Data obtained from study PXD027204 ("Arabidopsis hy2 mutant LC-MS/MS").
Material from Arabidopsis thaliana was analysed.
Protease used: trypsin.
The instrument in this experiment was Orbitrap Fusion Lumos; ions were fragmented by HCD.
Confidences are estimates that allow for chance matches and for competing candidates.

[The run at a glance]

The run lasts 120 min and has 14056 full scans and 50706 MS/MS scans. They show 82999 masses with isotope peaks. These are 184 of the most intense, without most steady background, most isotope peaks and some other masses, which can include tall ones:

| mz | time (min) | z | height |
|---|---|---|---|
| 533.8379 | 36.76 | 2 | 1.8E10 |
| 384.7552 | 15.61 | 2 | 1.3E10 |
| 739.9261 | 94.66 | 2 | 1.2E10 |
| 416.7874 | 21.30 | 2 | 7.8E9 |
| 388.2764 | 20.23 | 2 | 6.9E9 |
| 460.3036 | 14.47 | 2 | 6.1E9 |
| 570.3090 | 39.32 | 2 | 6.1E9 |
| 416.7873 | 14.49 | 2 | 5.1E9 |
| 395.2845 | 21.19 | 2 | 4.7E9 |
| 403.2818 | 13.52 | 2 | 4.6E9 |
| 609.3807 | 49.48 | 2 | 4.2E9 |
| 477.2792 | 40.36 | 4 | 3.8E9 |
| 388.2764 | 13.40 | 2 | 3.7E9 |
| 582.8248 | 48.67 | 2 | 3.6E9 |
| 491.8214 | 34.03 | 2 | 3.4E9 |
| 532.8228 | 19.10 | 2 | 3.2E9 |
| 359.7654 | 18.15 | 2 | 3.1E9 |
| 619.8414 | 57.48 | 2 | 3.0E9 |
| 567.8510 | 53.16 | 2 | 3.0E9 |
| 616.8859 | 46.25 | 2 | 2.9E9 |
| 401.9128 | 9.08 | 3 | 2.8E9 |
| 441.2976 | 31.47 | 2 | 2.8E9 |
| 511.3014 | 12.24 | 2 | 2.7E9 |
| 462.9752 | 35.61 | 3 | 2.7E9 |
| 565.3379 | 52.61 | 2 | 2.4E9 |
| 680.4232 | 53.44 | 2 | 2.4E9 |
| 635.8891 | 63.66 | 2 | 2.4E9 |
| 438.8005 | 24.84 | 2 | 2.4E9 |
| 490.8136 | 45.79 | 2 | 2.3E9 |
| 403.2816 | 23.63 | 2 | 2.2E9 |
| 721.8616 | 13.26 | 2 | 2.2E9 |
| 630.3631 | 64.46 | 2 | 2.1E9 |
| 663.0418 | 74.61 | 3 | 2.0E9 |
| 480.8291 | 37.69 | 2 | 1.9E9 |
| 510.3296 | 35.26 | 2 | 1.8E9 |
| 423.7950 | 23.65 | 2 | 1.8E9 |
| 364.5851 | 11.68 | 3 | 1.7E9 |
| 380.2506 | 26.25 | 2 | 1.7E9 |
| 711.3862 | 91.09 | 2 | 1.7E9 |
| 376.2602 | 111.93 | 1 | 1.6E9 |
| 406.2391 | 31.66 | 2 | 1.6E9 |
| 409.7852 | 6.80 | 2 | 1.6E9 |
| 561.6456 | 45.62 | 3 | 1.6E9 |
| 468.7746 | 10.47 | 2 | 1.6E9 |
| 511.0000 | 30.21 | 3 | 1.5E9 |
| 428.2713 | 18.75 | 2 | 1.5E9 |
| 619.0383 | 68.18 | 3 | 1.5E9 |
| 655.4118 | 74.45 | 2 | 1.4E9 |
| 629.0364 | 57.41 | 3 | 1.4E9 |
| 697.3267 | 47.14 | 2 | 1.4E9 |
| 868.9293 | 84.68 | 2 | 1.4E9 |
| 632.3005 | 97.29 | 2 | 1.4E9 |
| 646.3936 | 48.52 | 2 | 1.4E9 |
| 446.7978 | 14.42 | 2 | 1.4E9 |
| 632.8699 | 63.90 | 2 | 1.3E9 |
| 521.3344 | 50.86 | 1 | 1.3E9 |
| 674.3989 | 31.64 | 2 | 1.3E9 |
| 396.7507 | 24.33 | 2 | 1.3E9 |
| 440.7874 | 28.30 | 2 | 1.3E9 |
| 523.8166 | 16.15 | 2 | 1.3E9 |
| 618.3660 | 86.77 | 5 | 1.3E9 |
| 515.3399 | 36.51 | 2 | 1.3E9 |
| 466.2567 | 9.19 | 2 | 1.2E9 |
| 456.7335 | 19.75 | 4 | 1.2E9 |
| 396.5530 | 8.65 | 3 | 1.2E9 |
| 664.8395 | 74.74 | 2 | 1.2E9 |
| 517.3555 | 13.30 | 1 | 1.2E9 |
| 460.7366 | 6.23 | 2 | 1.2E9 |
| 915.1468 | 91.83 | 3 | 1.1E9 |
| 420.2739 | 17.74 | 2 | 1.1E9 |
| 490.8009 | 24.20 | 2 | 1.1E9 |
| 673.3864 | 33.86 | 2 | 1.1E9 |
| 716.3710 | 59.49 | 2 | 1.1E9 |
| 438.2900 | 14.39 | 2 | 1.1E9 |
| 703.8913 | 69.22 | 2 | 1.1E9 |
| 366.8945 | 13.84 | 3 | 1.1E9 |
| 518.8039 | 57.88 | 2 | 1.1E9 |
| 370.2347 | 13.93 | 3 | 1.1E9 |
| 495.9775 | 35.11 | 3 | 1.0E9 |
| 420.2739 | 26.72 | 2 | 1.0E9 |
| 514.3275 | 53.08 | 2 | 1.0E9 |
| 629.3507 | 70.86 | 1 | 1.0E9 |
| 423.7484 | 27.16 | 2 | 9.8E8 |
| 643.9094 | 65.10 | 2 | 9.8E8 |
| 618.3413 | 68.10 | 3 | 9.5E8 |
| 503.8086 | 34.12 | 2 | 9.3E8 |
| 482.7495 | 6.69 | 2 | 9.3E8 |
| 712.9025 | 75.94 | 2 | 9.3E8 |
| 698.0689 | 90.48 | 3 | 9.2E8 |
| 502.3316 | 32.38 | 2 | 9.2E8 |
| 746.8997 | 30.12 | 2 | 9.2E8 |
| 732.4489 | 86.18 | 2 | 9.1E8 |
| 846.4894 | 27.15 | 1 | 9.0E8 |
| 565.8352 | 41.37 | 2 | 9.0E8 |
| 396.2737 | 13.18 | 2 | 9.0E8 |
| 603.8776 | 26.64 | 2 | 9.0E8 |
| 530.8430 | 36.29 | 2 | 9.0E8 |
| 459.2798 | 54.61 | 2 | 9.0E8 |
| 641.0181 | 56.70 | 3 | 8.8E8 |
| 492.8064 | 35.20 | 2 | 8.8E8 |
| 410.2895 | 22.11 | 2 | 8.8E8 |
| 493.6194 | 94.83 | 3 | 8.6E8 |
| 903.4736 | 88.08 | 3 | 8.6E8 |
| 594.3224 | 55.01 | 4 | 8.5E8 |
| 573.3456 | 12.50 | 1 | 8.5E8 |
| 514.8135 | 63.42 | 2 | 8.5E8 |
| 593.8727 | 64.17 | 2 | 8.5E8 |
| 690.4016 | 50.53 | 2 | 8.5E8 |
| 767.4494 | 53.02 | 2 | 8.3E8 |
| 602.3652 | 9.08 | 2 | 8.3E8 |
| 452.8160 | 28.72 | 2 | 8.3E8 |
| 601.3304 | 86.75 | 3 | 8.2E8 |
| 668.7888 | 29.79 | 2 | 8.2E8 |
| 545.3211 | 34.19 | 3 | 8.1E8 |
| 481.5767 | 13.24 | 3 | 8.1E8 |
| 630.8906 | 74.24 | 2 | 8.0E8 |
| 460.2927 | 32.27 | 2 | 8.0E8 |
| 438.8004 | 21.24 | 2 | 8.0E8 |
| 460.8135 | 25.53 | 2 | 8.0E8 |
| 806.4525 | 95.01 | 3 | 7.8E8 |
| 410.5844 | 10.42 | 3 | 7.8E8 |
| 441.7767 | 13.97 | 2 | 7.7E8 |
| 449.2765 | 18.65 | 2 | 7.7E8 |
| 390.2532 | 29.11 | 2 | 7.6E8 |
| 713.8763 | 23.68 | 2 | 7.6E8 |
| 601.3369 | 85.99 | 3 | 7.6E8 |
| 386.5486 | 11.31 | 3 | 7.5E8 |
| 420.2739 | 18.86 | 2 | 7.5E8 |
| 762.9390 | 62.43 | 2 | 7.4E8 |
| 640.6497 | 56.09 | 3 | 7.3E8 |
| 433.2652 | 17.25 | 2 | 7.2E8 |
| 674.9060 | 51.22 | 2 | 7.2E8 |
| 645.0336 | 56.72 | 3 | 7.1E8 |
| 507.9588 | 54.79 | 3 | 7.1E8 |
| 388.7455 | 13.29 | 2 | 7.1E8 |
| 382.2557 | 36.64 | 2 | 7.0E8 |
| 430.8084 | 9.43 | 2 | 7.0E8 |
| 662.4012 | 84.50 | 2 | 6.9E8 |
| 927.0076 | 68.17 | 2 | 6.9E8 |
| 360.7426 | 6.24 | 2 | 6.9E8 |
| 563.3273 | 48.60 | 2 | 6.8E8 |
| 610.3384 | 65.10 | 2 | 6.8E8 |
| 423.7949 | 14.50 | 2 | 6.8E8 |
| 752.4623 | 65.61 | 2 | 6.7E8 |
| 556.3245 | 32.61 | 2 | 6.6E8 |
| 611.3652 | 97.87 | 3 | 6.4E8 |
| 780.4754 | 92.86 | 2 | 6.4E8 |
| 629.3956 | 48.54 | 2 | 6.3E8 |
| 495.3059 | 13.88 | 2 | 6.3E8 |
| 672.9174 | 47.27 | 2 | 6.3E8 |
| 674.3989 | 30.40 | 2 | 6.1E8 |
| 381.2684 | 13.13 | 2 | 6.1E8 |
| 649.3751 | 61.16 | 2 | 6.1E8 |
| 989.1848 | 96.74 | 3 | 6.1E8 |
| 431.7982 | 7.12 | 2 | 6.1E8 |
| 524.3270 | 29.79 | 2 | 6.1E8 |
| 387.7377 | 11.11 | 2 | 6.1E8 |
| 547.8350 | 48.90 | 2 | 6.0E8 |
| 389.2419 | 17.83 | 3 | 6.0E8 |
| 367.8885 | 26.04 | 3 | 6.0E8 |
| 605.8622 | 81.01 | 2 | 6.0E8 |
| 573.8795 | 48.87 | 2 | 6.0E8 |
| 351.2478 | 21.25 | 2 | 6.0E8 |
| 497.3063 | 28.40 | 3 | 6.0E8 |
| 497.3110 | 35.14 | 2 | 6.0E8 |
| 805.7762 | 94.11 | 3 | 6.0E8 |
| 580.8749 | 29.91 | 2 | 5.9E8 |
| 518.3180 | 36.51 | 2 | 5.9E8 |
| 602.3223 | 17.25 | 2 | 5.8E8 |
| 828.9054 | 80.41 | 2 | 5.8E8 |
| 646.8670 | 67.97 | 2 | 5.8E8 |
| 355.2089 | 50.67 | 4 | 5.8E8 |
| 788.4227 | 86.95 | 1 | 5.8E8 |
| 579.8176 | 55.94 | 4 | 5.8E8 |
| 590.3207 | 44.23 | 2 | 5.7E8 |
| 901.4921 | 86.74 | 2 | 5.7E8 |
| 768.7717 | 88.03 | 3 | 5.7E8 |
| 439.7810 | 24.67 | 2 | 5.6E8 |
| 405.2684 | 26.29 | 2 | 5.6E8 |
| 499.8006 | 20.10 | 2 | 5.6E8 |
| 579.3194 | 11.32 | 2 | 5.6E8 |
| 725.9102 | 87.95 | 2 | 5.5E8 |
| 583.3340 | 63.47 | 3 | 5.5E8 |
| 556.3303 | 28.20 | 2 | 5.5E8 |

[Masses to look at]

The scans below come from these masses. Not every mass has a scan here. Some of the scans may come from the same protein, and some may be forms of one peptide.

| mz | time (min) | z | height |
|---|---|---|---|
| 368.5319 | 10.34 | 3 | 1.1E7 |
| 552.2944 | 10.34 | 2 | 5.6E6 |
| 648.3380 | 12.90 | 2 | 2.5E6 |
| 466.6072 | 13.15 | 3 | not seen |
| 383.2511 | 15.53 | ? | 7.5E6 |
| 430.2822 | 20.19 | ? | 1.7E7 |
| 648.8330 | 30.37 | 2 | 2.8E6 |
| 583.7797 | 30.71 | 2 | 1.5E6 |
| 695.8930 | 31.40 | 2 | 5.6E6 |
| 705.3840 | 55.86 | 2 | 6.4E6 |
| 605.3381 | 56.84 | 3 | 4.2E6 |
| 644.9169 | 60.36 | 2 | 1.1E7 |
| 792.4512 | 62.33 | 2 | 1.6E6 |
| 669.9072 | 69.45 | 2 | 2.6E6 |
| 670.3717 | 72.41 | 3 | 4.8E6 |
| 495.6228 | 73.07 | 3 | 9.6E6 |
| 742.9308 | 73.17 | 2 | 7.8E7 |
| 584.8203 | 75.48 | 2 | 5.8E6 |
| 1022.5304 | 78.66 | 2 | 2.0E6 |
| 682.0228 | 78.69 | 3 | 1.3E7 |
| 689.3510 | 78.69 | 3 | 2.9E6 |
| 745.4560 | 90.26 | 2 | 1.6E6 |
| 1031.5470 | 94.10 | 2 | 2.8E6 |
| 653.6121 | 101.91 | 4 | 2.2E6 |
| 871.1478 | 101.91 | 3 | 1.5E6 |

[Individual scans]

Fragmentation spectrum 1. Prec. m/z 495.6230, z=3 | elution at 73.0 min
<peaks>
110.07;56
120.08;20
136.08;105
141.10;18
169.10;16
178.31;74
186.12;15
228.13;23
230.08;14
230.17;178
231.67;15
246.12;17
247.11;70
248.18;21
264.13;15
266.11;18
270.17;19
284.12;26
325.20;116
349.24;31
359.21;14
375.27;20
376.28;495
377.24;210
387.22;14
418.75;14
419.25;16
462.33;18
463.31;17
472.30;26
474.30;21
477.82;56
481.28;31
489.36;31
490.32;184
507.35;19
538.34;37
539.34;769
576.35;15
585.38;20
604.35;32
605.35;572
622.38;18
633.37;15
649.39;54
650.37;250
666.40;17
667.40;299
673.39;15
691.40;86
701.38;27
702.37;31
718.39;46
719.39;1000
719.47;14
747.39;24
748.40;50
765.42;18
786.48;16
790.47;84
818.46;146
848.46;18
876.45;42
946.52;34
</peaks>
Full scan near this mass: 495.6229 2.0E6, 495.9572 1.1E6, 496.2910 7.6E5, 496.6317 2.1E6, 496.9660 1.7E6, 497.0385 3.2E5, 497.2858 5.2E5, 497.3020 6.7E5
Matched peaks:
y_1: 376.28
y_2: 539.34
y_2(2+): 270.17
y_3: 667.40
b_1: 377.24
b_2: 490.32
b_3: 605.35
b_4: 719.39
b_5: 818.46
b_6: 946.52
y_3-H2O: 649.39
y_3-NH3: 650.37
b_4-H2O: 701.38
b_4-NH3: 702.37
a_1: 349.24
a_2: 462.33
a_4: 691.40
a_5: 790.47
internal VQ: 228.13
internal DN: 230.08
imm(F): 120.08
imm(Y): 136.08
tag ion: 230.17
Shortlist:
  [+229.1629]-FLDNVQYK[+229.1629]	very high
Protein: Phosphoethanolamine N-methyltransferase 1 (NMT1, Q9FR44) (or a close relative)

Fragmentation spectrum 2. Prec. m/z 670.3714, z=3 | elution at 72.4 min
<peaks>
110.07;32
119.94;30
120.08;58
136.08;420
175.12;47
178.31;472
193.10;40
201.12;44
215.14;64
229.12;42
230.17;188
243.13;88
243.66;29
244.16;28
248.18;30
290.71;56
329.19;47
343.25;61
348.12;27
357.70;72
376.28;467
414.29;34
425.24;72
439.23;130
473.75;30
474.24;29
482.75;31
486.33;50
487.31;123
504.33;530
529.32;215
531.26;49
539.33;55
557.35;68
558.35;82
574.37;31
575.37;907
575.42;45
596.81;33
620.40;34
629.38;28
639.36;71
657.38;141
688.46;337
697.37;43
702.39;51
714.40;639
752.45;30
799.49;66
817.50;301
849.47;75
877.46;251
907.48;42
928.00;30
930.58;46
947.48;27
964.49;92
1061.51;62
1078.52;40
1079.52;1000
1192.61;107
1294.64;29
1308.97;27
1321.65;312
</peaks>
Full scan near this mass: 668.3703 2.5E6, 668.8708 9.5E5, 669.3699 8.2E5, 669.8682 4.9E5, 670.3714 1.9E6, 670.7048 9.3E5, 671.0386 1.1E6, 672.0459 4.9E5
Matched peaks:
y_1: 376.28
y_2: 504.33
y_3: 575.37
y_4: 688.46
y_5: 817.50
y_6: 930.58
b_1: 343.25
b_2: 414.29
b_3: 529.32
b_4: 657.38
b_5: 714.40
b_6: 877.46
b_7: 964.49
b_8: 1079.52
b_9: 1192.61
b_10: 1321.65
y_2-H2O: 486.33
y_2-NH3: 487.31
y_2-NH3(2+): 244.16
y_3-NH3: 558.35
y_5-H2O: 799.49
b_4-H2O: 639.36
b_5-NH3: 697.37
b_8-H2O: 1061.51
a_4: 629.38
a_6: 849.47
internal DI-CO: 201.12
internal IE-CO: 215.14
internal DI: 229.12
internal IE: 243.13
imm(Y): 136.08
tag ion: 230.17
Shortlist:
  [+229.1629]-LADQGYSDIEIAQK[+229.1629]	very high
Protein: Ubiquitin carboxyl-terminal hydrolase 26 (AT9943_LOCUS13164, A0A7G2ESJ4)

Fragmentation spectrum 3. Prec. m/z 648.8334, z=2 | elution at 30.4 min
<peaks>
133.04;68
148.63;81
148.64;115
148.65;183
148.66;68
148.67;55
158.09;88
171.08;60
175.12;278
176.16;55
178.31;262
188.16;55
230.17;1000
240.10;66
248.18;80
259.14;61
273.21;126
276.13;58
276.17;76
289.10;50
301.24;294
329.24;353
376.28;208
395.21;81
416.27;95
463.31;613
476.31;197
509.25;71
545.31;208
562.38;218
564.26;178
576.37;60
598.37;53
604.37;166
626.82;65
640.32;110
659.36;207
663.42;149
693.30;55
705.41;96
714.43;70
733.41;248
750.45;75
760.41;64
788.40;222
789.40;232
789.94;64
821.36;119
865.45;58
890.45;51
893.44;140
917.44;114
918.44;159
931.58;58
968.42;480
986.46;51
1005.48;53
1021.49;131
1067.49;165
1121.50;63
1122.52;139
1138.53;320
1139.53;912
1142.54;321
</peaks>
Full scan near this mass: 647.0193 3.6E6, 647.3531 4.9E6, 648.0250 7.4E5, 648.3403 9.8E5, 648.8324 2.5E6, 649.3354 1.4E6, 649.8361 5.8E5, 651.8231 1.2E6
Matched peaks:
y_1: 175.12
y_2: 276.17
y_4: 564.26
y_5: 693.30
y_6: 821.36
y_7: 968.42
b_1: 329.24
b_2: 476.31
b_3: 604.37
b_4: 733.41
b_5: 893.44
b_6: 1021.49
y_1-NH3: 158.09
y_2-NH3: 259.14
a_1: 301.24
a_3: 576.37
a_4: 705.41
a_5: 865.45
precursor-NH3(2+): 640.32
imm(C(cam)): 133.04
tag ion: 230.17
Shortlist:
  [+229.1629]-VFQEC[+57.0215]QTR	very high
Protein: Phosphoethanolamine N-methyltransferase 1 (NMT1, Q9FR44) (or a close relative)

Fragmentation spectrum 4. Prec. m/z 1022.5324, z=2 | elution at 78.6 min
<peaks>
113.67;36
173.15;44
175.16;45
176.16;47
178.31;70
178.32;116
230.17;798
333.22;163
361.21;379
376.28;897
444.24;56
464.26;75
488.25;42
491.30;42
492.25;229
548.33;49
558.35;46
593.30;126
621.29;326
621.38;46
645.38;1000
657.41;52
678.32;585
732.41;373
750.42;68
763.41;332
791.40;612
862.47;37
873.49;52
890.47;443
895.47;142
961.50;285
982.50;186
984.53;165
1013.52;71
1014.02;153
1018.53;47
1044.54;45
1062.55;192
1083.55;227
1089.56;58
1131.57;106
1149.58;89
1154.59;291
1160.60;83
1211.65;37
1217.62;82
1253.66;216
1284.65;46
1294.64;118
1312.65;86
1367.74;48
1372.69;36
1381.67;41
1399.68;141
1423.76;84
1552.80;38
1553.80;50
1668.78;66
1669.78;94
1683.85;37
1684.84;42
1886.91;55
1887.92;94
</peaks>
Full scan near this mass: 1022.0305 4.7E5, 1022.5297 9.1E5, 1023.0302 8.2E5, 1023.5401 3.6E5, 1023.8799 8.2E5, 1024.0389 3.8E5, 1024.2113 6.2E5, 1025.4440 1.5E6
Matched peaks:
y_1: 376.28
y_2: 491.30
y_3: 548.33
y_4: 645.38
y_5: 732.41
y_6: 895.47
y_7: 982.50
y_8: 1083.55
y_9: 1154.59
y_10: 1253.66
y_12: 1423.76
y_13: 1552.80
y_14: 1683.85
b_1: 361.21
b_2: 492.25
b_3: 621.29
b_4: 678.32
b_5: 791.40
b_6: 890.47
b_7: 961.50
b_8: 1062.55
b_9: 1149.58
b_10: 1312.65
b_11: 1399.68
b_14: 1668.78
b_8-H2O: 1044.54
b_9-H2O: 1131.57
b_10-H2O: 1294.64
b_11-H2O: 1381.67
a_1: 333.22
a_2: 464.26
a_3: 593.30
a_5: 763.41
a_6: 862.47
a_10: 1284.65
precursor-H2O(2+): 1013.52
precursor-NH3(2+): 1014.02
tag ion: 230.17
y_13 13C: 1553.80
b_14 13C: 1669.78
y_14 13C: 1684.84
Shortlist:
  [+229.1629]-MMEGIVATSYSPGDK[+229.1629]	very high
Protein: Putative H/ACA ribonucleoprotein complex subunit 1-like protein 1 (At3g03920, Q8VZT0)

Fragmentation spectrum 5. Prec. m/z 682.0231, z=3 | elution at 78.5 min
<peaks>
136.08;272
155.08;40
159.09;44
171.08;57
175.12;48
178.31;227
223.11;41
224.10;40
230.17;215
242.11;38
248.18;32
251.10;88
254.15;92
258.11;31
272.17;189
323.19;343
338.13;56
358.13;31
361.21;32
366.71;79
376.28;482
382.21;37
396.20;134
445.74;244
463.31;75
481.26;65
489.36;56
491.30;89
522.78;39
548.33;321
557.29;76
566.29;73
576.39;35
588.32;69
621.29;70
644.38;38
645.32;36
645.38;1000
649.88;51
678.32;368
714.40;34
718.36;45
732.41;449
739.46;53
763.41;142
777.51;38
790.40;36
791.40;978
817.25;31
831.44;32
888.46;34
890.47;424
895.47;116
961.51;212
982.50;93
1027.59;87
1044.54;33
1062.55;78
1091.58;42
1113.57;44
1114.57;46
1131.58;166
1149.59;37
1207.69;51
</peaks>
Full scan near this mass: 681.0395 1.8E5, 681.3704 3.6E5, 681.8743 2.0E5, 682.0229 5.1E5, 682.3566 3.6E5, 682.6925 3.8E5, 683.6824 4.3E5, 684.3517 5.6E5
The same neutral mass as scan 4, at another charge and at about the same time. The peaks in common include that scan's b_9, y_1, y_2, y_3, y_4, y_5, y_6 and y_7.
Matched peaks:
y_1: 376.28
y_2: 491.30
y_3: 548.33
y_4: 645.38
y_4(2+): 323.19
y_5: 732.41
y_5(2+): 366.71
y_6: 895.47
y_7: 982.50
b_1: 361.21
b_3: 621.29
b_4: 678.32
b_5: 791.40
b_6: 890.47
b_7: 961.51
b_8: 1062.55
b_9: 1149.59
y_5-H2O: 714.40
b_8-H2O: 1044.54
b_9-H2O: 1131.58
a_5: 763.41
internal PG: 155.08
internal SY-CO: 223.11
internal SPG-H2O: 224.10
internal SPG: 242.11
internal SY: 251.10
internal SYS: 338.13
imm(Y): 136.08
tag ion: 230.17
Shortlist:
  [+229.1629]-MMEGIVATSYSPGDK[+229.1629]	very high
Protein: Putative H/ACA ribonucleoprotein complex subunit 1-like protein 1 (At3g03920, Q8VZT0)

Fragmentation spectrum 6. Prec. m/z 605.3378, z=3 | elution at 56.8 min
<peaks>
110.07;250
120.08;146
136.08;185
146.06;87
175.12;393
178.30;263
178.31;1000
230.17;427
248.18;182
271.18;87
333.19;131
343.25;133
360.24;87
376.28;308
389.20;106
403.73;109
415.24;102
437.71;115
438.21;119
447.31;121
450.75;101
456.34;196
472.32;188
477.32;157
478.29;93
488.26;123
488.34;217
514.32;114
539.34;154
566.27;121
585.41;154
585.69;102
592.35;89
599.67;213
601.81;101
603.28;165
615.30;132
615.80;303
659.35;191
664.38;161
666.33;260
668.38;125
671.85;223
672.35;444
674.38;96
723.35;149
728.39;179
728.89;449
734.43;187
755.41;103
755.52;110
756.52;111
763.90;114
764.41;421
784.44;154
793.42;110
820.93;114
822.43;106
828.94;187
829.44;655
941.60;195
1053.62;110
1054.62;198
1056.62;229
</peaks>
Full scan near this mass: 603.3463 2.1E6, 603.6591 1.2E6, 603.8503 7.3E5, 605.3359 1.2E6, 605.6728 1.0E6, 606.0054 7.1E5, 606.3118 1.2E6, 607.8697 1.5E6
Matched peaks:
y_1: 175.12
y_4: 472.32
y_5: 585.41
y_7: 755.52
b_2: 488.26
b_3: 603.28
b_5(2+): 437.71
b_9(2+): 615.30
b_10(2+): 671.85
b_11(2+): 728.39
b_12(2+): 763.90
y_2-NH3: 271.18
tag ion: 230.17
b_5(2+) 13C: 438.21
Shortlist:
  [+229.1629]-EEDRDGQAVIIALR	high
Protein: Histone-lysine N-methyltransferase ATXR2 (ATXR2, Q5PP37)

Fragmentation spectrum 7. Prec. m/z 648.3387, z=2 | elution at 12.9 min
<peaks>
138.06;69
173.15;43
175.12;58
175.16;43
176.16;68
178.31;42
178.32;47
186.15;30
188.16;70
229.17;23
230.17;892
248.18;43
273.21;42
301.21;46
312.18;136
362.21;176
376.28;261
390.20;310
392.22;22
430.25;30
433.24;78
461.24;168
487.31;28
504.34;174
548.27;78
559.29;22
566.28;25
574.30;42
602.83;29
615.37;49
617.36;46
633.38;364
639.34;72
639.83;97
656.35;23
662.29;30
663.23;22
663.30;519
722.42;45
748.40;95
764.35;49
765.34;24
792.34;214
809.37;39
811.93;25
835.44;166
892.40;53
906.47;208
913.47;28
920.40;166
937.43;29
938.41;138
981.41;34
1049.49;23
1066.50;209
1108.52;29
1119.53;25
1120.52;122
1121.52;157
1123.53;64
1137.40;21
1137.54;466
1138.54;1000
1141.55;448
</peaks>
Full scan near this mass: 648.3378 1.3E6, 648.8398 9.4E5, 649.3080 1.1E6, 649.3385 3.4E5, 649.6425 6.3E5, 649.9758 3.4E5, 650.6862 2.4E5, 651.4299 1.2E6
Matched peaks:
y_1: 376.28
y_2: 504.34
y_3: 633.38
y_4: 748.40
y_5: 835.44
y_6: 906.47
b_1: 390.20
b_2: 461.24
b_3: 548.27
b_4: 663.30
b_5: 792.34
b_6: 920.40
y_2-NH3: 487.31
y_3-H2O: 615.37
a_1: 362.21
a_2: 433.24
a_5: 764.35
a_6: 892.40
precursor-H2O(2+): 639.34
precursor-NH3(2+): 639.83
tag ion: 230.17
Shortlist:
  [+229.1629]-C[+57.0215]ASDEQK[+229.1629]	very high
Protein: Phosphoethanolamine N-methyltransferase 1 (NMT1, Q9FR44)

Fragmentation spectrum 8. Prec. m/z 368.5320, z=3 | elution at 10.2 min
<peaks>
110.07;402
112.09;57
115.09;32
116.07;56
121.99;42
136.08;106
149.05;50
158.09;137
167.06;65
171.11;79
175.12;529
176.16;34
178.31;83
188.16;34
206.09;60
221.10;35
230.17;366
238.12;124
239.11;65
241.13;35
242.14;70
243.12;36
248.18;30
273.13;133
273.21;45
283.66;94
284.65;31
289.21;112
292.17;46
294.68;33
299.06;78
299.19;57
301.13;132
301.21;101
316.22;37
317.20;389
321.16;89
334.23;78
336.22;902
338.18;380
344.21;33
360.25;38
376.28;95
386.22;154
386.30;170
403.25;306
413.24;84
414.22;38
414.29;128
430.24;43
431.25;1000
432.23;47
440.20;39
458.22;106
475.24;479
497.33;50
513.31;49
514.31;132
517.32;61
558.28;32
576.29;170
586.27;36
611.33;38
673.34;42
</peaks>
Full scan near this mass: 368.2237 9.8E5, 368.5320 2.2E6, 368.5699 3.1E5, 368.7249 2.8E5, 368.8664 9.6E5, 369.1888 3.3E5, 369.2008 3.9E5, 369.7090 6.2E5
Matched peaks:
y_1: 175.12
y_2: 338.18
y_3: 475.24
y_3(2+): 238.12
y_4: 576.29
y_5: 673.34
b_1: 317.20
b_2: 431.25
y_1-NH3: 158.09
y_2-NH3: 321.16
y_3-NH3: 458.22
y_4-H2O: 558.28
b_2-H2O: 413.24
b_2-NH3: 414.22
b_4-H2O: 611.33
a_1: 289.21
a_2: 403.25
internal TH-H2O: 221.10
internal TH: 239.11
internal HY-CO: 273.13
internal HY: 301.13
imm(H): 110.07
imm(R-NH3): 112.09
imm(Y): 136.08
tag ion: 230.17
Shortlist:
  [+229.1629]-SNPTHYR	very high
Protein: Phosphoethanolamine N-methyltransferase 1 (NMT1, Q9FR44) (or a close relative)

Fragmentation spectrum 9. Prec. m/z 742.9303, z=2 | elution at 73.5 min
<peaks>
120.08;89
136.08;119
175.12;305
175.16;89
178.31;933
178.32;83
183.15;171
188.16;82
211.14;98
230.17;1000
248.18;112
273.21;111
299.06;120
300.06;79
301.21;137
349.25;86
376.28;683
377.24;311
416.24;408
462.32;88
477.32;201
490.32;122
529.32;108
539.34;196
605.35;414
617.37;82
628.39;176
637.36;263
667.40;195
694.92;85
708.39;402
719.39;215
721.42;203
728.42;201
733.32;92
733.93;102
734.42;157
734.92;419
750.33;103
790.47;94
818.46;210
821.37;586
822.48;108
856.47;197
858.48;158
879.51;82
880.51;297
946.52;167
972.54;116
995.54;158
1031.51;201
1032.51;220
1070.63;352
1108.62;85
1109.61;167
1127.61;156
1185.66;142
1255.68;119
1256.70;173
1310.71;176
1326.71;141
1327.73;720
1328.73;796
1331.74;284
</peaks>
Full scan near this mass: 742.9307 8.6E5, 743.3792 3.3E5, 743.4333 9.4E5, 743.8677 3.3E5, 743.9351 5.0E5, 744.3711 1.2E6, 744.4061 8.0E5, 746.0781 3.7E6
Same neutral mass as scan 1, at another charge. The peaks in common include that scan's b_2, b_3, b_4, b_5, b_6, y_1, y_2 and y_3.
Matched peaks:
y_1: 376.28
y_2: 539.34
y_3: 667.40
y_5: 880.51
y_6: 995.54
y_7: 1108.62
b_1: 377.24
b_2: 490.32
b_3: 605.35
b_4: 719.39
b_5: 818.46
b_6: 946.52
a_1: 349.25
a_2: 462.32
a_5: 790.47
precursor-H2O(2+): 733.93
precursor-NH3(2+): 734.42
imm(F): 120.08
imm(Y): 136.08
tag ion: 230.17
Shortlist:
  [+229.1629]-FLDNVQYK[+229.1629]	very high
Protein: Phosphoethanolamine N-methyltransferase 1 (NMT1, Q9FR44) (or a close relative)

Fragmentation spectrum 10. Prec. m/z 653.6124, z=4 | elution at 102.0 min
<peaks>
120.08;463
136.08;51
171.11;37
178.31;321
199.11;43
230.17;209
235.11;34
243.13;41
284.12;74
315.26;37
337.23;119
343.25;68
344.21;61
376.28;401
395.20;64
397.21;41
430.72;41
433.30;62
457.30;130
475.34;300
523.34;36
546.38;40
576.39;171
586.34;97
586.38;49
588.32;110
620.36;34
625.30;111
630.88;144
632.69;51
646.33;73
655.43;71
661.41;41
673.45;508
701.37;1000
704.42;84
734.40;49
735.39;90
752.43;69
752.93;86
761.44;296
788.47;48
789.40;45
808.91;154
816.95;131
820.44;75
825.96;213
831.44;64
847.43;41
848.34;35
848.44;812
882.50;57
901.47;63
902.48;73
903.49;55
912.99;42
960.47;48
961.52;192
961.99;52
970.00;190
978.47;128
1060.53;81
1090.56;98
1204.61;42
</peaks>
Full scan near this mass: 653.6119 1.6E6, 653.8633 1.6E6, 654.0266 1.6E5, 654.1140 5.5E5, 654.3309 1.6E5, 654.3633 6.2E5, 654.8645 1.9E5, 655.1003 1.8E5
Matched peaks:
y_1: 376.28
y_2: 475.34
y_3: 576.39
y_4: 673.45
y_4(2+): 337.23
y_5: 788.47
y_6: 903.49
y_7(2+): 630.88
y_8(2+): 704.42
y_9(2+): 761.44
y_10(2+): 825.96
y_11(2+): 882.50
b_1: 344.21
b_2: 457.30
b_3: 586.34
b_4: 701.37
b_5: 848.44
b_6: 961.52
b_7: 1090.56
b_8: 1204.61
b_12(2+): 970.00
y_4-H2O: 655.43
y_9-H2O(2+): 752.43
y_9-NH3(2+): 752.93
y_10-H2O(2+): 816.95
b_14-NH3(2+): 1060.53
a_5: 820.44
internal PT-CO: 171.11
internal PT: 199.11
internal IE: 243.13
internal K[+229.1629]DD: 588.32
internal FK[+229.1629]D: 620.36
internal NFK[+229.1629]D: 734.40
internal FK[+229.1629]DD: 735.39
imm(F): 120.08
tag ion: 230.17
Shortlist:
  [+229.1629]-NIEDFLENFK[+229.1629]DDPTVK[+229.1629]	very high
Protein: Protein ACTIVITY OF BC1 COMPLEX KINASE 1, chloroplastic (ABC1K1, Q8RWG1)

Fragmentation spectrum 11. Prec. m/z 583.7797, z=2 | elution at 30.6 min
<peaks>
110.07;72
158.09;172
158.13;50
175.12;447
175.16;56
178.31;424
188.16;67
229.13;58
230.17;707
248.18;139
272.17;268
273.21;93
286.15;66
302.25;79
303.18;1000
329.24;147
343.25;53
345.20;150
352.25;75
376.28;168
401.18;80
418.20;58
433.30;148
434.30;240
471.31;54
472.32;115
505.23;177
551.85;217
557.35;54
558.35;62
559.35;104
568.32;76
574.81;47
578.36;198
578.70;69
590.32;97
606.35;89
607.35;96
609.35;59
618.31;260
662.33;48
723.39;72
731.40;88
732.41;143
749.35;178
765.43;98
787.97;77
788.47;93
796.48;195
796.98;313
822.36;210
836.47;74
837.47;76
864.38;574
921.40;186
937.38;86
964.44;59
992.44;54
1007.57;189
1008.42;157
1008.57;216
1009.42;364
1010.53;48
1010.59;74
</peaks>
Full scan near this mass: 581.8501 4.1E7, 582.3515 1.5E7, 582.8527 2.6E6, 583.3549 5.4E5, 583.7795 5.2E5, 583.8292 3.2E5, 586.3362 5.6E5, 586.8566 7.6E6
Matched peaks:
y_1: 175.12
y_3: 303.18
y_4: 418.20
y_6: 662.33
y_7: 822.36
b_1: 345.20
b_2: 505.23
b_3: 618.31
b_4: 749.35
b_5: 864.38
b_6: 921.40
b_7: 992.44
y_1-NH3: 158.09
y_2-NH3: 229.13
y_3-NH3: 286.15
y_4-NH3: 401.18
a_3: 590.32
a_7: 964.44
tag ion: 230.17
Shortlist:
  [+229.1629]-DC[+57.0215]LMDGAR	very high
Protein: Ubiquitin carboxyl-terminal hydrolase 26 (AT9943_LOCUS13164, A0A7G2ESJ4)

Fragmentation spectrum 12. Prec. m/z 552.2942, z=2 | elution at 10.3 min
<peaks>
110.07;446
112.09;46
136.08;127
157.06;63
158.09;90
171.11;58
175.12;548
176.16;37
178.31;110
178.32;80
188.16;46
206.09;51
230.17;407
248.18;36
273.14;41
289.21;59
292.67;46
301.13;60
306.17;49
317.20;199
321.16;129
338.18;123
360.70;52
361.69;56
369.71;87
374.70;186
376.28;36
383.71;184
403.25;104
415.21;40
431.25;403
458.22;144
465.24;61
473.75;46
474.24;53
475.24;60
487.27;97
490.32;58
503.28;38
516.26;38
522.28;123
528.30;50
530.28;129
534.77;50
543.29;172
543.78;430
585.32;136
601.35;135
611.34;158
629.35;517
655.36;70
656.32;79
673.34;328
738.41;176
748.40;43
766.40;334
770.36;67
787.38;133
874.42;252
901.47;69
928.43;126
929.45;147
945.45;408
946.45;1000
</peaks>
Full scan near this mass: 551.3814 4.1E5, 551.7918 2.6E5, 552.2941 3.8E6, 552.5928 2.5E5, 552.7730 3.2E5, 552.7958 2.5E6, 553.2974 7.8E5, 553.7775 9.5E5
Same neutral mass as scan 8, at another charge and at about the same time. The peaks in common include scan 8's b_1, b_2, y_1, y_2, y_3 and y_5.
Matched peaks:
y_1: 175.12
y_2: 338.18
y_3: 475.24
y_5: 673.34
y_6: 787.38
b_1: 317.20
b_2: 431.25
b_3: 528.30
b_4: 629.35
b_5: 766.40
b_5(2+): 383.71
b_6(2+): 465.24
y_1-NH3: 158.09
y_2-NH3: 321.16
y_3-NH3: 458.22
y_5-NH3: 656.32
y_6-NH3: 770.36
b_4-H2O: 611.34
b_5-H2O: 748.40
b_5-H2O(2+): 374.70
a_1: 289.21
a_2: 403.25
a_4: 601.35
a_5: 738.41
precursor-H2O(2+): 543.29
precursor-NH3(2+): 543.78
internal HY-CO: 273.14
internal HY: 301.13
imm(H): 110.07
imm(R-NH3): 112.09
imm(Y): 136.08
tag ion: 230.17
Shortlist:
  [+229.1629]-SNPTHYR	very high
Protein: Phosphoethanolamine N-methyltransferase 1 (NMT1, Q9FR44) (or a close relative)

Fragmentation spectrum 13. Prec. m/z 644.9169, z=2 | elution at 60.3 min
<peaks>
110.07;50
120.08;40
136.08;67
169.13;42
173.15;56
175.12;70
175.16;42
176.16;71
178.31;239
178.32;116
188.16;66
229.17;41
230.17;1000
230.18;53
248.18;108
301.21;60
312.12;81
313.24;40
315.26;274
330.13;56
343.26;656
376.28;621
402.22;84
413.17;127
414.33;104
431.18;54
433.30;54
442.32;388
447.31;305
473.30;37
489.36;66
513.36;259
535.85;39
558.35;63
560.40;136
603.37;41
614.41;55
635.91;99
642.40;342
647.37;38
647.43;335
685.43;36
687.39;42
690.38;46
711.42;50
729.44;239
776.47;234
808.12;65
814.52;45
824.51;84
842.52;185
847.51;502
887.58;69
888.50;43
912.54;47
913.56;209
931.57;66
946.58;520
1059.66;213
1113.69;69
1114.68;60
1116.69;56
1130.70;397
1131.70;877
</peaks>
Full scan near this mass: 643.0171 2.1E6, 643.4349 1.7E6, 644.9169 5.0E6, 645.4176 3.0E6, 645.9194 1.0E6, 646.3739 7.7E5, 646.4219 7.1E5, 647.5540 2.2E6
Matched peaks:
y_1: 376.28
y_2: 447.31
y_3: 560.40
y_4: 647.43
y_5: 776.47
y_6: 847.51
y_7: 946.58
b_1: 343.26
b_2: 442.32
b_3: 513.36
b_4: 642.40
b_5: 729.44
b_6: 842.52
b_7: 913.56
b_5-H2O: 711.42
b_6-H2O: 824.51
a_1: 315.26
a_2: 414.33
a_4: 614.41
a_6: 814.52
precursor-H2O(2+): 635.91
tag ion: 230.17
Shortlist:
  [+229.1629]-LVAESLAK[+229.1629]	very high
Protein: Nicalin (At3g44330, A0A654FDL4)

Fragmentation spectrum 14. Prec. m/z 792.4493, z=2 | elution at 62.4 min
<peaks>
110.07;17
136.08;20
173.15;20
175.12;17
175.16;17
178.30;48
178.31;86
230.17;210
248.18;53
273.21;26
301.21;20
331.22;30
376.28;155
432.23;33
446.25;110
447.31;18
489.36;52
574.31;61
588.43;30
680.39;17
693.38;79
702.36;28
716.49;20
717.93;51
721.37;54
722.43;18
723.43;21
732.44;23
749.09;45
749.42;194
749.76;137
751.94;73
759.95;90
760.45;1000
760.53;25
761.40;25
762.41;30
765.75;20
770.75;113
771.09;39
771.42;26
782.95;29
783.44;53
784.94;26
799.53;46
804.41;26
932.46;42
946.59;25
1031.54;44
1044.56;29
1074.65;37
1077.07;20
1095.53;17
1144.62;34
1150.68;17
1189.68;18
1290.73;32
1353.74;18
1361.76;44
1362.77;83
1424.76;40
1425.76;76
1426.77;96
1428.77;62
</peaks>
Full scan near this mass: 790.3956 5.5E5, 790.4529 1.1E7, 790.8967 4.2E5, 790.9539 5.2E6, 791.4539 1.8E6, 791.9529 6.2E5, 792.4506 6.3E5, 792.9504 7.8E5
Matched peaks:
y_1: 376.28
y_2: 489.36
y_3: 588.43
y_4: 716.49
b_1: 331.22
b_2: 446.25
b_3: 574.31
b_4: 721.37
y_5-CH4SO: 799.53
y_6-CH4SO: 946.59
y_7-CH4SO: 1074.65
y_8-CH4SO: 1189.68
b_5-CH4SO: 804.41
b_7-CH4SO: 1031.54
b_8-CH4SO: 1144.62
a_4: 693.38
precursor-CH4SO(2+): 760.45
precursor-H2O(2+): 783.44
tag ion: 230.17
Shortlist:
  [+229.1629]-TDQFM[+15.9949]QVLK[+229.1629]	high
Protein: Phosphoethanolamine N-methyltransferase 1 (NMT1, Q9FR44)

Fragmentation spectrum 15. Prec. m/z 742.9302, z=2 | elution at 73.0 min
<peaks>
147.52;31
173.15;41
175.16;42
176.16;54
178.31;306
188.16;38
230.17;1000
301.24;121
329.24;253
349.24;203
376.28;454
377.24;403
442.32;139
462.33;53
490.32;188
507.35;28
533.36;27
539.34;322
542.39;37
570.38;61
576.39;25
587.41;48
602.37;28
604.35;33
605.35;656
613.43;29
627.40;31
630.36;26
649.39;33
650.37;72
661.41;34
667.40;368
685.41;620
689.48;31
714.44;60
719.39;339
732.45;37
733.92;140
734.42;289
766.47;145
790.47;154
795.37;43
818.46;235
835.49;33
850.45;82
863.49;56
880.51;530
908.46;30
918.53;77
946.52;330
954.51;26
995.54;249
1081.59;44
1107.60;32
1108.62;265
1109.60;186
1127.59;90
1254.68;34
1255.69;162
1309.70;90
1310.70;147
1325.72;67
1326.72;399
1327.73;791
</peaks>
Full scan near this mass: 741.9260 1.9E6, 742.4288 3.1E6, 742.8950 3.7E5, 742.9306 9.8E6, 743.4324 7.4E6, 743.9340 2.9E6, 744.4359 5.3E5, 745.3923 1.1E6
Same precursor as scan 9. Shared peaks include scan 9's b_5, b_6, y_1, y_2, y_3, y_5, y_6 and y_7.
Matched peaks:
y_1: 376.28
y_2: 539.34
y_3: 667.40
y_4: 766.47
y_5: 880.51
y_6: 995.54
y_7: 1108.62
b_1: 377.24
b_2: 490.32
b_3: 605.35
b_4: 719.39
b_5: 818.46
b_6: 946.52
b_7: 1109.60
y_3-H2O: 649.39
y_3-NH3: 650.37
y_5-NH3: 863.49
a_1: 349.24
a_2: 462.33
a_5: 790.47
a_6: 918.53
a_7: 1081.59
precursor-H2O(2+): 733.92
precursor-NH3(2+): 734.42
tag ion: 230.17
Shortlist:
  [+229.1629]-FLDNVQYK[+229.1629]	very high
Protein: Phosphoethanolamine N-methyltransferase 1 (NMT1, Q9FR44) (or a close relative)

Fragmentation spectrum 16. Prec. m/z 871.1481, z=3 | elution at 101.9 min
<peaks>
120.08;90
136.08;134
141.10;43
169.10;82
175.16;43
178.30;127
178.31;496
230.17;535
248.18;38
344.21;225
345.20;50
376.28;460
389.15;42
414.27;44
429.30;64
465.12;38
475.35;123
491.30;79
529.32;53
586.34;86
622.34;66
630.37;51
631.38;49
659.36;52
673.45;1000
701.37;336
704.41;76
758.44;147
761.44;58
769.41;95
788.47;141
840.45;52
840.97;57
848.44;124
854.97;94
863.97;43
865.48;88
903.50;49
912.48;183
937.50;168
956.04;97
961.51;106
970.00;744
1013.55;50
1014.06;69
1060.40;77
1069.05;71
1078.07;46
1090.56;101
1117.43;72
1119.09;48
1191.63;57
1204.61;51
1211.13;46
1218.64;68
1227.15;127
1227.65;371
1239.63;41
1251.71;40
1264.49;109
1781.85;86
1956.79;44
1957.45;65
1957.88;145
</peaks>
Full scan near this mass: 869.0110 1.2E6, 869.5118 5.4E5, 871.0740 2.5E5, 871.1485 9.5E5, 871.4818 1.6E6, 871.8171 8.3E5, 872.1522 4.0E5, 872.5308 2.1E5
Same neutral mass as scan 10, in a different charge state and at about the same time. The peaks in common include scan 10's b_12(2+), y_1, y_2, y_4, y_5, y_6, y_8(2+) and y_9(2+).
Matched peaks:
y_1: 376.28
y_2: 475.35
y_4: 673.45
y_5: 788.47
y_6: 903.50
y_8(2+): 704.41
y_9(2+): 761.44
y_12(2+): 956.04
y_13(2+): 1013.55
y_14(2+): 1078.07
b_1: 344.21
b_3: 586.34
b_4: 701.37
b_5: 848.44
b_7: 1090.56
b_8: 1204.61
b_10(2+): 854.97
b_11(2+): 912.48
b_12(2+): 970.00
b_14(2+): 1069.05
a_2: 429.30
precursor-NH3(3+): 865.48
imm(F): 120.08
tag ion: 230.17
y_13(2+) 13C: 1014.06
Shortlist:
  [+229.1629]-NIEDFLENFK[+229.1629]DDPTVK[+229.1629]	very high
Protein: Protein ACTIVITY OF BC1 COMPLEX KINASE 1, chloroplastic (ABC1K1, Q8RWG1)

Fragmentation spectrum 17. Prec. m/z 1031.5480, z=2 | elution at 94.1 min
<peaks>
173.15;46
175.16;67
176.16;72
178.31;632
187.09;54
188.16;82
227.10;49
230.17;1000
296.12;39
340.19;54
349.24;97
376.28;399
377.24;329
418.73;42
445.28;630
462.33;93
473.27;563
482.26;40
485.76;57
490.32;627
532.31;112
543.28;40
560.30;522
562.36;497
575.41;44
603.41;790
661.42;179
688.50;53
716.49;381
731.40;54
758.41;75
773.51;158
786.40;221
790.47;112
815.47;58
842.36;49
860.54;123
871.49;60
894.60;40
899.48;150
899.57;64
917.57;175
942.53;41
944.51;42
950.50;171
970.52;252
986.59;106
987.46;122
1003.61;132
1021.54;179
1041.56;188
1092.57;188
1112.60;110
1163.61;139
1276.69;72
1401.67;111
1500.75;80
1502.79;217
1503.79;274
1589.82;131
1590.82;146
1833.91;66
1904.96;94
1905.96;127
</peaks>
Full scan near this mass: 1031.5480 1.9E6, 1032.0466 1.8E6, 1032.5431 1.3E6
Matched peaks: none made
Shortlist: none found

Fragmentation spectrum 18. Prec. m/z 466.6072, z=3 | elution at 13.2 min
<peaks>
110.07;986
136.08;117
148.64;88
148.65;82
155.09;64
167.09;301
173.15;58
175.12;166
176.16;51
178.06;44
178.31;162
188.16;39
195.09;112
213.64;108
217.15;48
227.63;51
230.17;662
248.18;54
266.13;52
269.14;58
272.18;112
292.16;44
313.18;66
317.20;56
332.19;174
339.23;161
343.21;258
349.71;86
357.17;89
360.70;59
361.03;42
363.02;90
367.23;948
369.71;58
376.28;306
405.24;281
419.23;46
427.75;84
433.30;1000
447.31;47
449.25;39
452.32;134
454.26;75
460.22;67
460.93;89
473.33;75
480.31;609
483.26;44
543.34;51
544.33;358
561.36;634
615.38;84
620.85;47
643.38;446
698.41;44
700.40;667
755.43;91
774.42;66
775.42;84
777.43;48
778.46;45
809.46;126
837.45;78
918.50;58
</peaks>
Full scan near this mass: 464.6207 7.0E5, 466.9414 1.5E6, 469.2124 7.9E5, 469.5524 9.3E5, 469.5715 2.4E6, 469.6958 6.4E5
Matched peaks:
y_1: 376.28
y_2: 433.30
y_2(2+): 217.15
y_3: 561.36
y_4: 698.41
y_4(2+): 349.71
y_5: 755.43
y_6: 918.50
b_1: 367.23
b_2: 480.31
b_3: 643.38
b_4: 700.40
b_5: 837.45
b_5(2+): 419.23
b_6(2+): 483.26
y_3-H2O: 543.34
y_3-NH3: 544.33
y_5-NH3(2+): 369.71
a_1: 339.23
a_2: 452.32
a_3: 615.38
a_5: 809.46
precursor-NH3(3+): 460.93
internal GH-CO: 167.09
internal GH: 195.09
internal HQ: 266.13
imm(H): 110.07
imm(Y): 136.08
tag ion: 230.17
Shortlist:
  [+229.1629]-HIYGHQGK[+229.1629]	very high
Protein: Nicalin (At3g44330, A0A654FDL4)

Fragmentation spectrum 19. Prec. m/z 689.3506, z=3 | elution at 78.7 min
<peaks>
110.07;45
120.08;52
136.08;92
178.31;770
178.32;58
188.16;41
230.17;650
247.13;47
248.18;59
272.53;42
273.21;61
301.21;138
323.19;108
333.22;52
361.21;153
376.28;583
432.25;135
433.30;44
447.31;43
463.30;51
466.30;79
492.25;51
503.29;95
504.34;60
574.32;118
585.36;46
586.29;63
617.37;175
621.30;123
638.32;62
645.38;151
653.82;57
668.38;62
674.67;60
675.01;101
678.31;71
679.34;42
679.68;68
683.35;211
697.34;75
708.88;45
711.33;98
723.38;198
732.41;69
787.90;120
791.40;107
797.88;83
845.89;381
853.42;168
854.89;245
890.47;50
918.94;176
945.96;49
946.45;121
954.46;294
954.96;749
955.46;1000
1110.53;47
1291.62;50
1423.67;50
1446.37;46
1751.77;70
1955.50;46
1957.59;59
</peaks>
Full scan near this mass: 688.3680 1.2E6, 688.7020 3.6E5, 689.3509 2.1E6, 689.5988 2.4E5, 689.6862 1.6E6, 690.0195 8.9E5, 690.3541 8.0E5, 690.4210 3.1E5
Matched peaks: none made
Shortlist: none found

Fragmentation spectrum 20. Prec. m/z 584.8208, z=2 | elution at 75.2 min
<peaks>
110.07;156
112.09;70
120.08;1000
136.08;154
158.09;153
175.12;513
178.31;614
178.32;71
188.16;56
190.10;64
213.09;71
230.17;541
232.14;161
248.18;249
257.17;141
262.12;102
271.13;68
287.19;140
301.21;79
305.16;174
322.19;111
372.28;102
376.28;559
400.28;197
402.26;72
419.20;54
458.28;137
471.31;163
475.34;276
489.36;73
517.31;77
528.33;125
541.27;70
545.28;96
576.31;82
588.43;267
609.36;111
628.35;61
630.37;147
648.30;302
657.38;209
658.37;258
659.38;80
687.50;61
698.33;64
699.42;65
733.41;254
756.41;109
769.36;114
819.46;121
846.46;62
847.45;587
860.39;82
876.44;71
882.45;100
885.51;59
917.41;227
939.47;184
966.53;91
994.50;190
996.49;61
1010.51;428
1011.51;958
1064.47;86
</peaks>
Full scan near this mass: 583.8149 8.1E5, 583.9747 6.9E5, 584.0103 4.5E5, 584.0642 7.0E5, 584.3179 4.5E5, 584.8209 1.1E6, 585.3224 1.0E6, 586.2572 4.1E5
Matched peaks:
y_1: 175.12
y_2: 322.19
y_5: 698.33
y_6: 769.36
y_7: 882.45
b_1: 287.19
b_2: 400.28
b_3: 471.31
b_5: 733.41
b_6: 847.45
y_1-NH3: 158.09
y_2-NH3: 305.16
y_3-NH3: 419.20
a_2: 372.28
a_6: 819.46
precursor-NH3(2+): 576.31
imm(R-NH3): 112.09
imm(F): 120.08
tag ion: 230.17
Shortlist:
  [+229.1629]-GLADFNFR	very high
Protein: Protein ACTIVITY OF BC1 COMPLEX KINASE 1, chloroplastic (ABC1K1, Q8RWG1)

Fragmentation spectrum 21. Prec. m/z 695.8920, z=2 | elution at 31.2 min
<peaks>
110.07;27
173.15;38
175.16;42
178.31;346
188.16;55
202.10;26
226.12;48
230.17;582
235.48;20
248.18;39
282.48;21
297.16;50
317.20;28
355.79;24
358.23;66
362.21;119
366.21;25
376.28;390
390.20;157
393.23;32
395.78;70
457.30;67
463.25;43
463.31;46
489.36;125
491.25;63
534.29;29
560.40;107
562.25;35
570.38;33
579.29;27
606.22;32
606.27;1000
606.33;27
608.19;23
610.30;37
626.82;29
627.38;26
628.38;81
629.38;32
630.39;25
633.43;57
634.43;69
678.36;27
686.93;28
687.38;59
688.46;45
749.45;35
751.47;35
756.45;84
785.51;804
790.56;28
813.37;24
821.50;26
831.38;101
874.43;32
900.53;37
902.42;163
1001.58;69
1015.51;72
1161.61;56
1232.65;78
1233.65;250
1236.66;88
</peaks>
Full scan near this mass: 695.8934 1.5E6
Matched peaks:
y_1: 376.28
y_2: 489.36
y_3: 560.40
y_4: 688.46
y_5: 785.51
y_6: 900.53
y_7: 1001.58
b_1: 390.20
b_2: 491.25
b_3: 606.27
b_5: 831.38
b_6: 902.42
b_7: 1015.51
b_5-H2O: 813.37
a_1: 362.21
a_2: 463.25
a_6: 874.43
precursor-NH3(2+): 687.38
internal PQ: 226.12
internal PQA: 297.16
tag ion: 230.17
Shortlist:
  [+229.1629]-C[+57.0215]TDPQAIK[+229.1629]	very high
Protein: Protein ACTIVITY OF BC1 COMPLEX KINASE 1, chloroplastic (ABC1K1, Q8RWG1)

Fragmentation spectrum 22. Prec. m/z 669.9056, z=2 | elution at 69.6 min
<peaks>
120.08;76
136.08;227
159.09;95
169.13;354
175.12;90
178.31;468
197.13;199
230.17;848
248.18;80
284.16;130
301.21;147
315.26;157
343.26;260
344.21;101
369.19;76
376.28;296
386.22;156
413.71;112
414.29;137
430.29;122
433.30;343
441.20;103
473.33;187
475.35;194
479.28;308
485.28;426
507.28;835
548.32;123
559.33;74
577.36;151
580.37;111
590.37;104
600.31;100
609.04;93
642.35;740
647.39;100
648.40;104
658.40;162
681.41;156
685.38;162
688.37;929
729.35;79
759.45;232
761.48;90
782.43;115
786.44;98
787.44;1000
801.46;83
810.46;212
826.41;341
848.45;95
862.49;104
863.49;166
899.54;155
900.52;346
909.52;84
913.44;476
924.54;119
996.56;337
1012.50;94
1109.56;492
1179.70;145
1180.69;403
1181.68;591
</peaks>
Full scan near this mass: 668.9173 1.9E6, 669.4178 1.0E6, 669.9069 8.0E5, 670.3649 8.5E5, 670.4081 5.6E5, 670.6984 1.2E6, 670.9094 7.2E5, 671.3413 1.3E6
Matched peaks:
y_1: 376.28
y_2: 433.30
y_3: 580.37
y_4: 681.41
y_5: 810.46
y_6: 909.52
y_7: 996.56
b_1: 343.26
b_2: 430.29
b_4: 658.40
b_5: 759.45
a_1: 315.26
imm(F): 120.08
tag ion: 230.17
Shortlist:
  [+229.1629]-ISVETFGK[+229.1629]	very high
Protein: tRNA (guanine(10)-N(2))-methyltransferase (At3g26410, A0A5S9XFT6)
Likely also present: [+229.1629]-VETEVIPVSPEDVPNR, 3+, precursor 670.36. Ions: y_1 175.12, y_3 386.22, y_4 485.28, b_3 559.33, y_5 600.31, b_4 688.37, y_6 729.35, b_5 787.44, y_7 826.41, b_6 900.52, y_8 913.44, y_9 1012.50, y_10 1109.56

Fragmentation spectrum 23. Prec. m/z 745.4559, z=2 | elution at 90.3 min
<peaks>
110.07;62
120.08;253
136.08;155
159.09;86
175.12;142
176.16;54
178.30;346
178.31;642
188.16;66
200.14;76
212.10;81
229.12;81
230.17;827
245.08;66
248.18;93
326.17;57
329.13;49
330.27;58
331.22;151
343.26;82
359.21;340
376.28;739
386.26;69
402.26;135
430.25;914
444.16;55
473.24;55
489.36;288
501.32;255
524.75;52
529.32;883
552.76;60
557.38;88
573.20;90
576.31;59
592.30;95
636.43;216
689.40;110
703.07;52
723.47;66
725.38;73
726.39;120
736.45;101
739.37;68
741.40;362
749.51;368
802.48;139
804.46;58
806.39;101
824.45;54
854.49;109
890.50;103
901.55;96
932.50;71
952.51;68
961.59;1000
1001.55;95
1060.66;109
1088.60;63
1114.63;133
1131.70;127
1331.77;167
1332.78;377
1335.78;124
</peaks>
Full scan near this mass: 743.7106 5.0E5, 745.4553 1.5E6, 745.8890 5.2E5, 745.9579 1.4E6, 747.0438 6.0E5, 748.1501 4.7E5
Matched peaks:
y_1: 376.28
y_2: 489.36
y_3: 636.43
y_4: 749.51
y_6: 961.59
y_7: 1060.66
y_8: 1131.70
b_1: 359.21
b_2: 430.25
b_3: 529.32
b_5: 741.40
b_6: 854.49
b_7: 1001.55
b_8: 1114.63
a_1: 331.22
a_2: 402.26
a_3: 501.32
precursor-H2O(2+): 736.45
internal DI: 229.12
internal PDI: 326.17
internal PDIF: 473.24
imm(F): 120.08
tag ion: 230.17
Shortlist:
  [+229.1629]-EAVPDIFLK[+229.1629]	very high
Protein: NF-kappa-B inhibitor-like protein (MWD9.13, F4K9U7)

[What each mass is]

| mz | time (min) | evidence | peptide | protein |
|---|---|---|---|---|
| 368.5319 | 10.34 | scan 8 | [+229.1629]-SNPTHYR | NMT1 (or a close relative) |
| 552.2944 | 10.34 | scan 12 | [+229.1629]-SNPTHYR | NMT1 (or a close relative) |
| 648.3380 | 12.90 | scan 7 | [+229.1629]-C[+57.0215]ASDEQK[+229.1629] | NMT1 |
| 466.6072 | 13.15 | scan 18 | [+229.1629]-HIYGHQGK[+229.1629] | Nicalin (A0A654FDL4) |
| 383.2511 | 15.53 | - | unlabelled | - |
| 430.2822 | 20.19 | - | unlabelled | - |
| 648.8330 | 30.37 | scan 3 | [+229.1629]-VFQEC[+57.0215]QTR | NMT1 (or a close relative) |
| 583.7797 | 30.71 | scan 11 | [+229.1629]-DC[+57.0215]LMDGAR | Ubiquitin carboxyl-terminal hydrolase 26 (A0A7G2ESJ4) |
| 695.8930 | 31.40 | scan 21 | [+229.1629]-C[+57.0215]TDPQAIK[+229.1629] | ABC1K1 |
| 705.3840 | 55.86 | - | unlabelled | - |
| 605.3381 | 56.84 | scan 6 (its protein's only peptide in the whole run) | [+229.1629]-EEDRDGQAVIIALR | ATXR2 (rests on one peptide) |
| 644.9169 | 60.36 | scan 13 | [+229.1629]-LVAESLAK[+229.1629] | Nicalin (A0A654FDL4) |
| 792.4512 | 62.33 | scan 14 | [+229.1629]-TDQFM[+15.9949]QVLK[+229.1629] | NMT1 |
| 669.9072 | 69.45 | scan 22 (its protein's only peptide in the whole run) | [+229.1629]-ISVETFGK[+229.1629] | tRNA (guanine(10)-N(2))-methyltransferase (A0A5S9XFT6) (rests on one peptide) |
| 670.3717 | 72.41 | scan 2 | [+229.1629]-LADQGYSDIEIAQK[+229.1629] | Ubiquitin carboxyl-terminal hydrolase 26 (A0A7G2ESJ4) |
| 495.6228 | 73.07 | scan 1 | [+229.1629]-FLDNVQYK[+229.1629] | NMT1 (or a close relative) |
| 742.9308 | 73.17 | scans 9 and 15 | [+229.1629]-FLDNVQYK[+229.1629] | NMT1 (or a close relative) |
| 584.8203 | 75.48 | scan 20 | [+229.1629]-GLADFNFR | ABC1K1 |
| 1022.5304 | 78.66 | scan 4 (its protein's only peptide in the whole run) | [+229.1629]-MMEGIVATSYSPGDK[+229.1629] | At3g03920 (rests on one peptide) |
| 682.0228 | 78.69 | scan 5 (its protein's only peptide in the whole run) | [+229.1629]-MMEGIVATSYSPGDK[+229.1629] | At3g03920 (rests on one peptide) |
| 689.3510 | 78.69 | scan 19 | unlabelled | - |
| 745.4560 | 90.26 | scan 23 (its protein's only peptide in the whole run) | [+229.1629]-EAVPDIFLK[+229.1629] | MWD9.13 (rests on one peptide) |
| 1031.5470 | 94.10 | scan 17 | unlabelled | - |
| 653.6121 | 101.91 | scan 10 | [+229.1629]-NIEDFLENFK[+229.1629]DDPTVK[+229.1629] | ABC1K1 |
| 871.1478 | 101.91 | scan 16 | [+229.1629]-NIEDFLENFK[+229.1629]DDPTVK[+229.1629] | ABC1K1 |

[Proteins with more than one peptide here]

- Scans 1, 3, 7, 8, 9, 12, 14 and 15: 5 peptides of Phosphoethanolamine N-methyltransferase 1 (NMT1, Q9FR44). These scans cover residues 171-177, 185-192, 240-247, 432-440 and 476-482 of its 491 residues. 3 of the peptides could also come from a close relative.
- Scans 2 and 11: 2 peptides of Ubiquitin carboxyl-terminal hydrolase 26 (AT9943_LOCUS13164, A0A7G2ESJ4). These scans cover residues 78-91 and 1188-1195 of its 1658 residues.
- Scans 10, 16, 20 and 21: 3 peptides of Protein ACTIVITY OF BC1 COMPLEX KINASE 1, chloroplastic (ABC1K1, Q8RWG1). These scans cover residues 324-339, 363-370 and 482-489 of its 682 residues.
- Scans 13 and 18: 2 peptides of Nicalin (At3g44330, A0A654FDL4). These scans cover residues 419-434 of its 565 residues.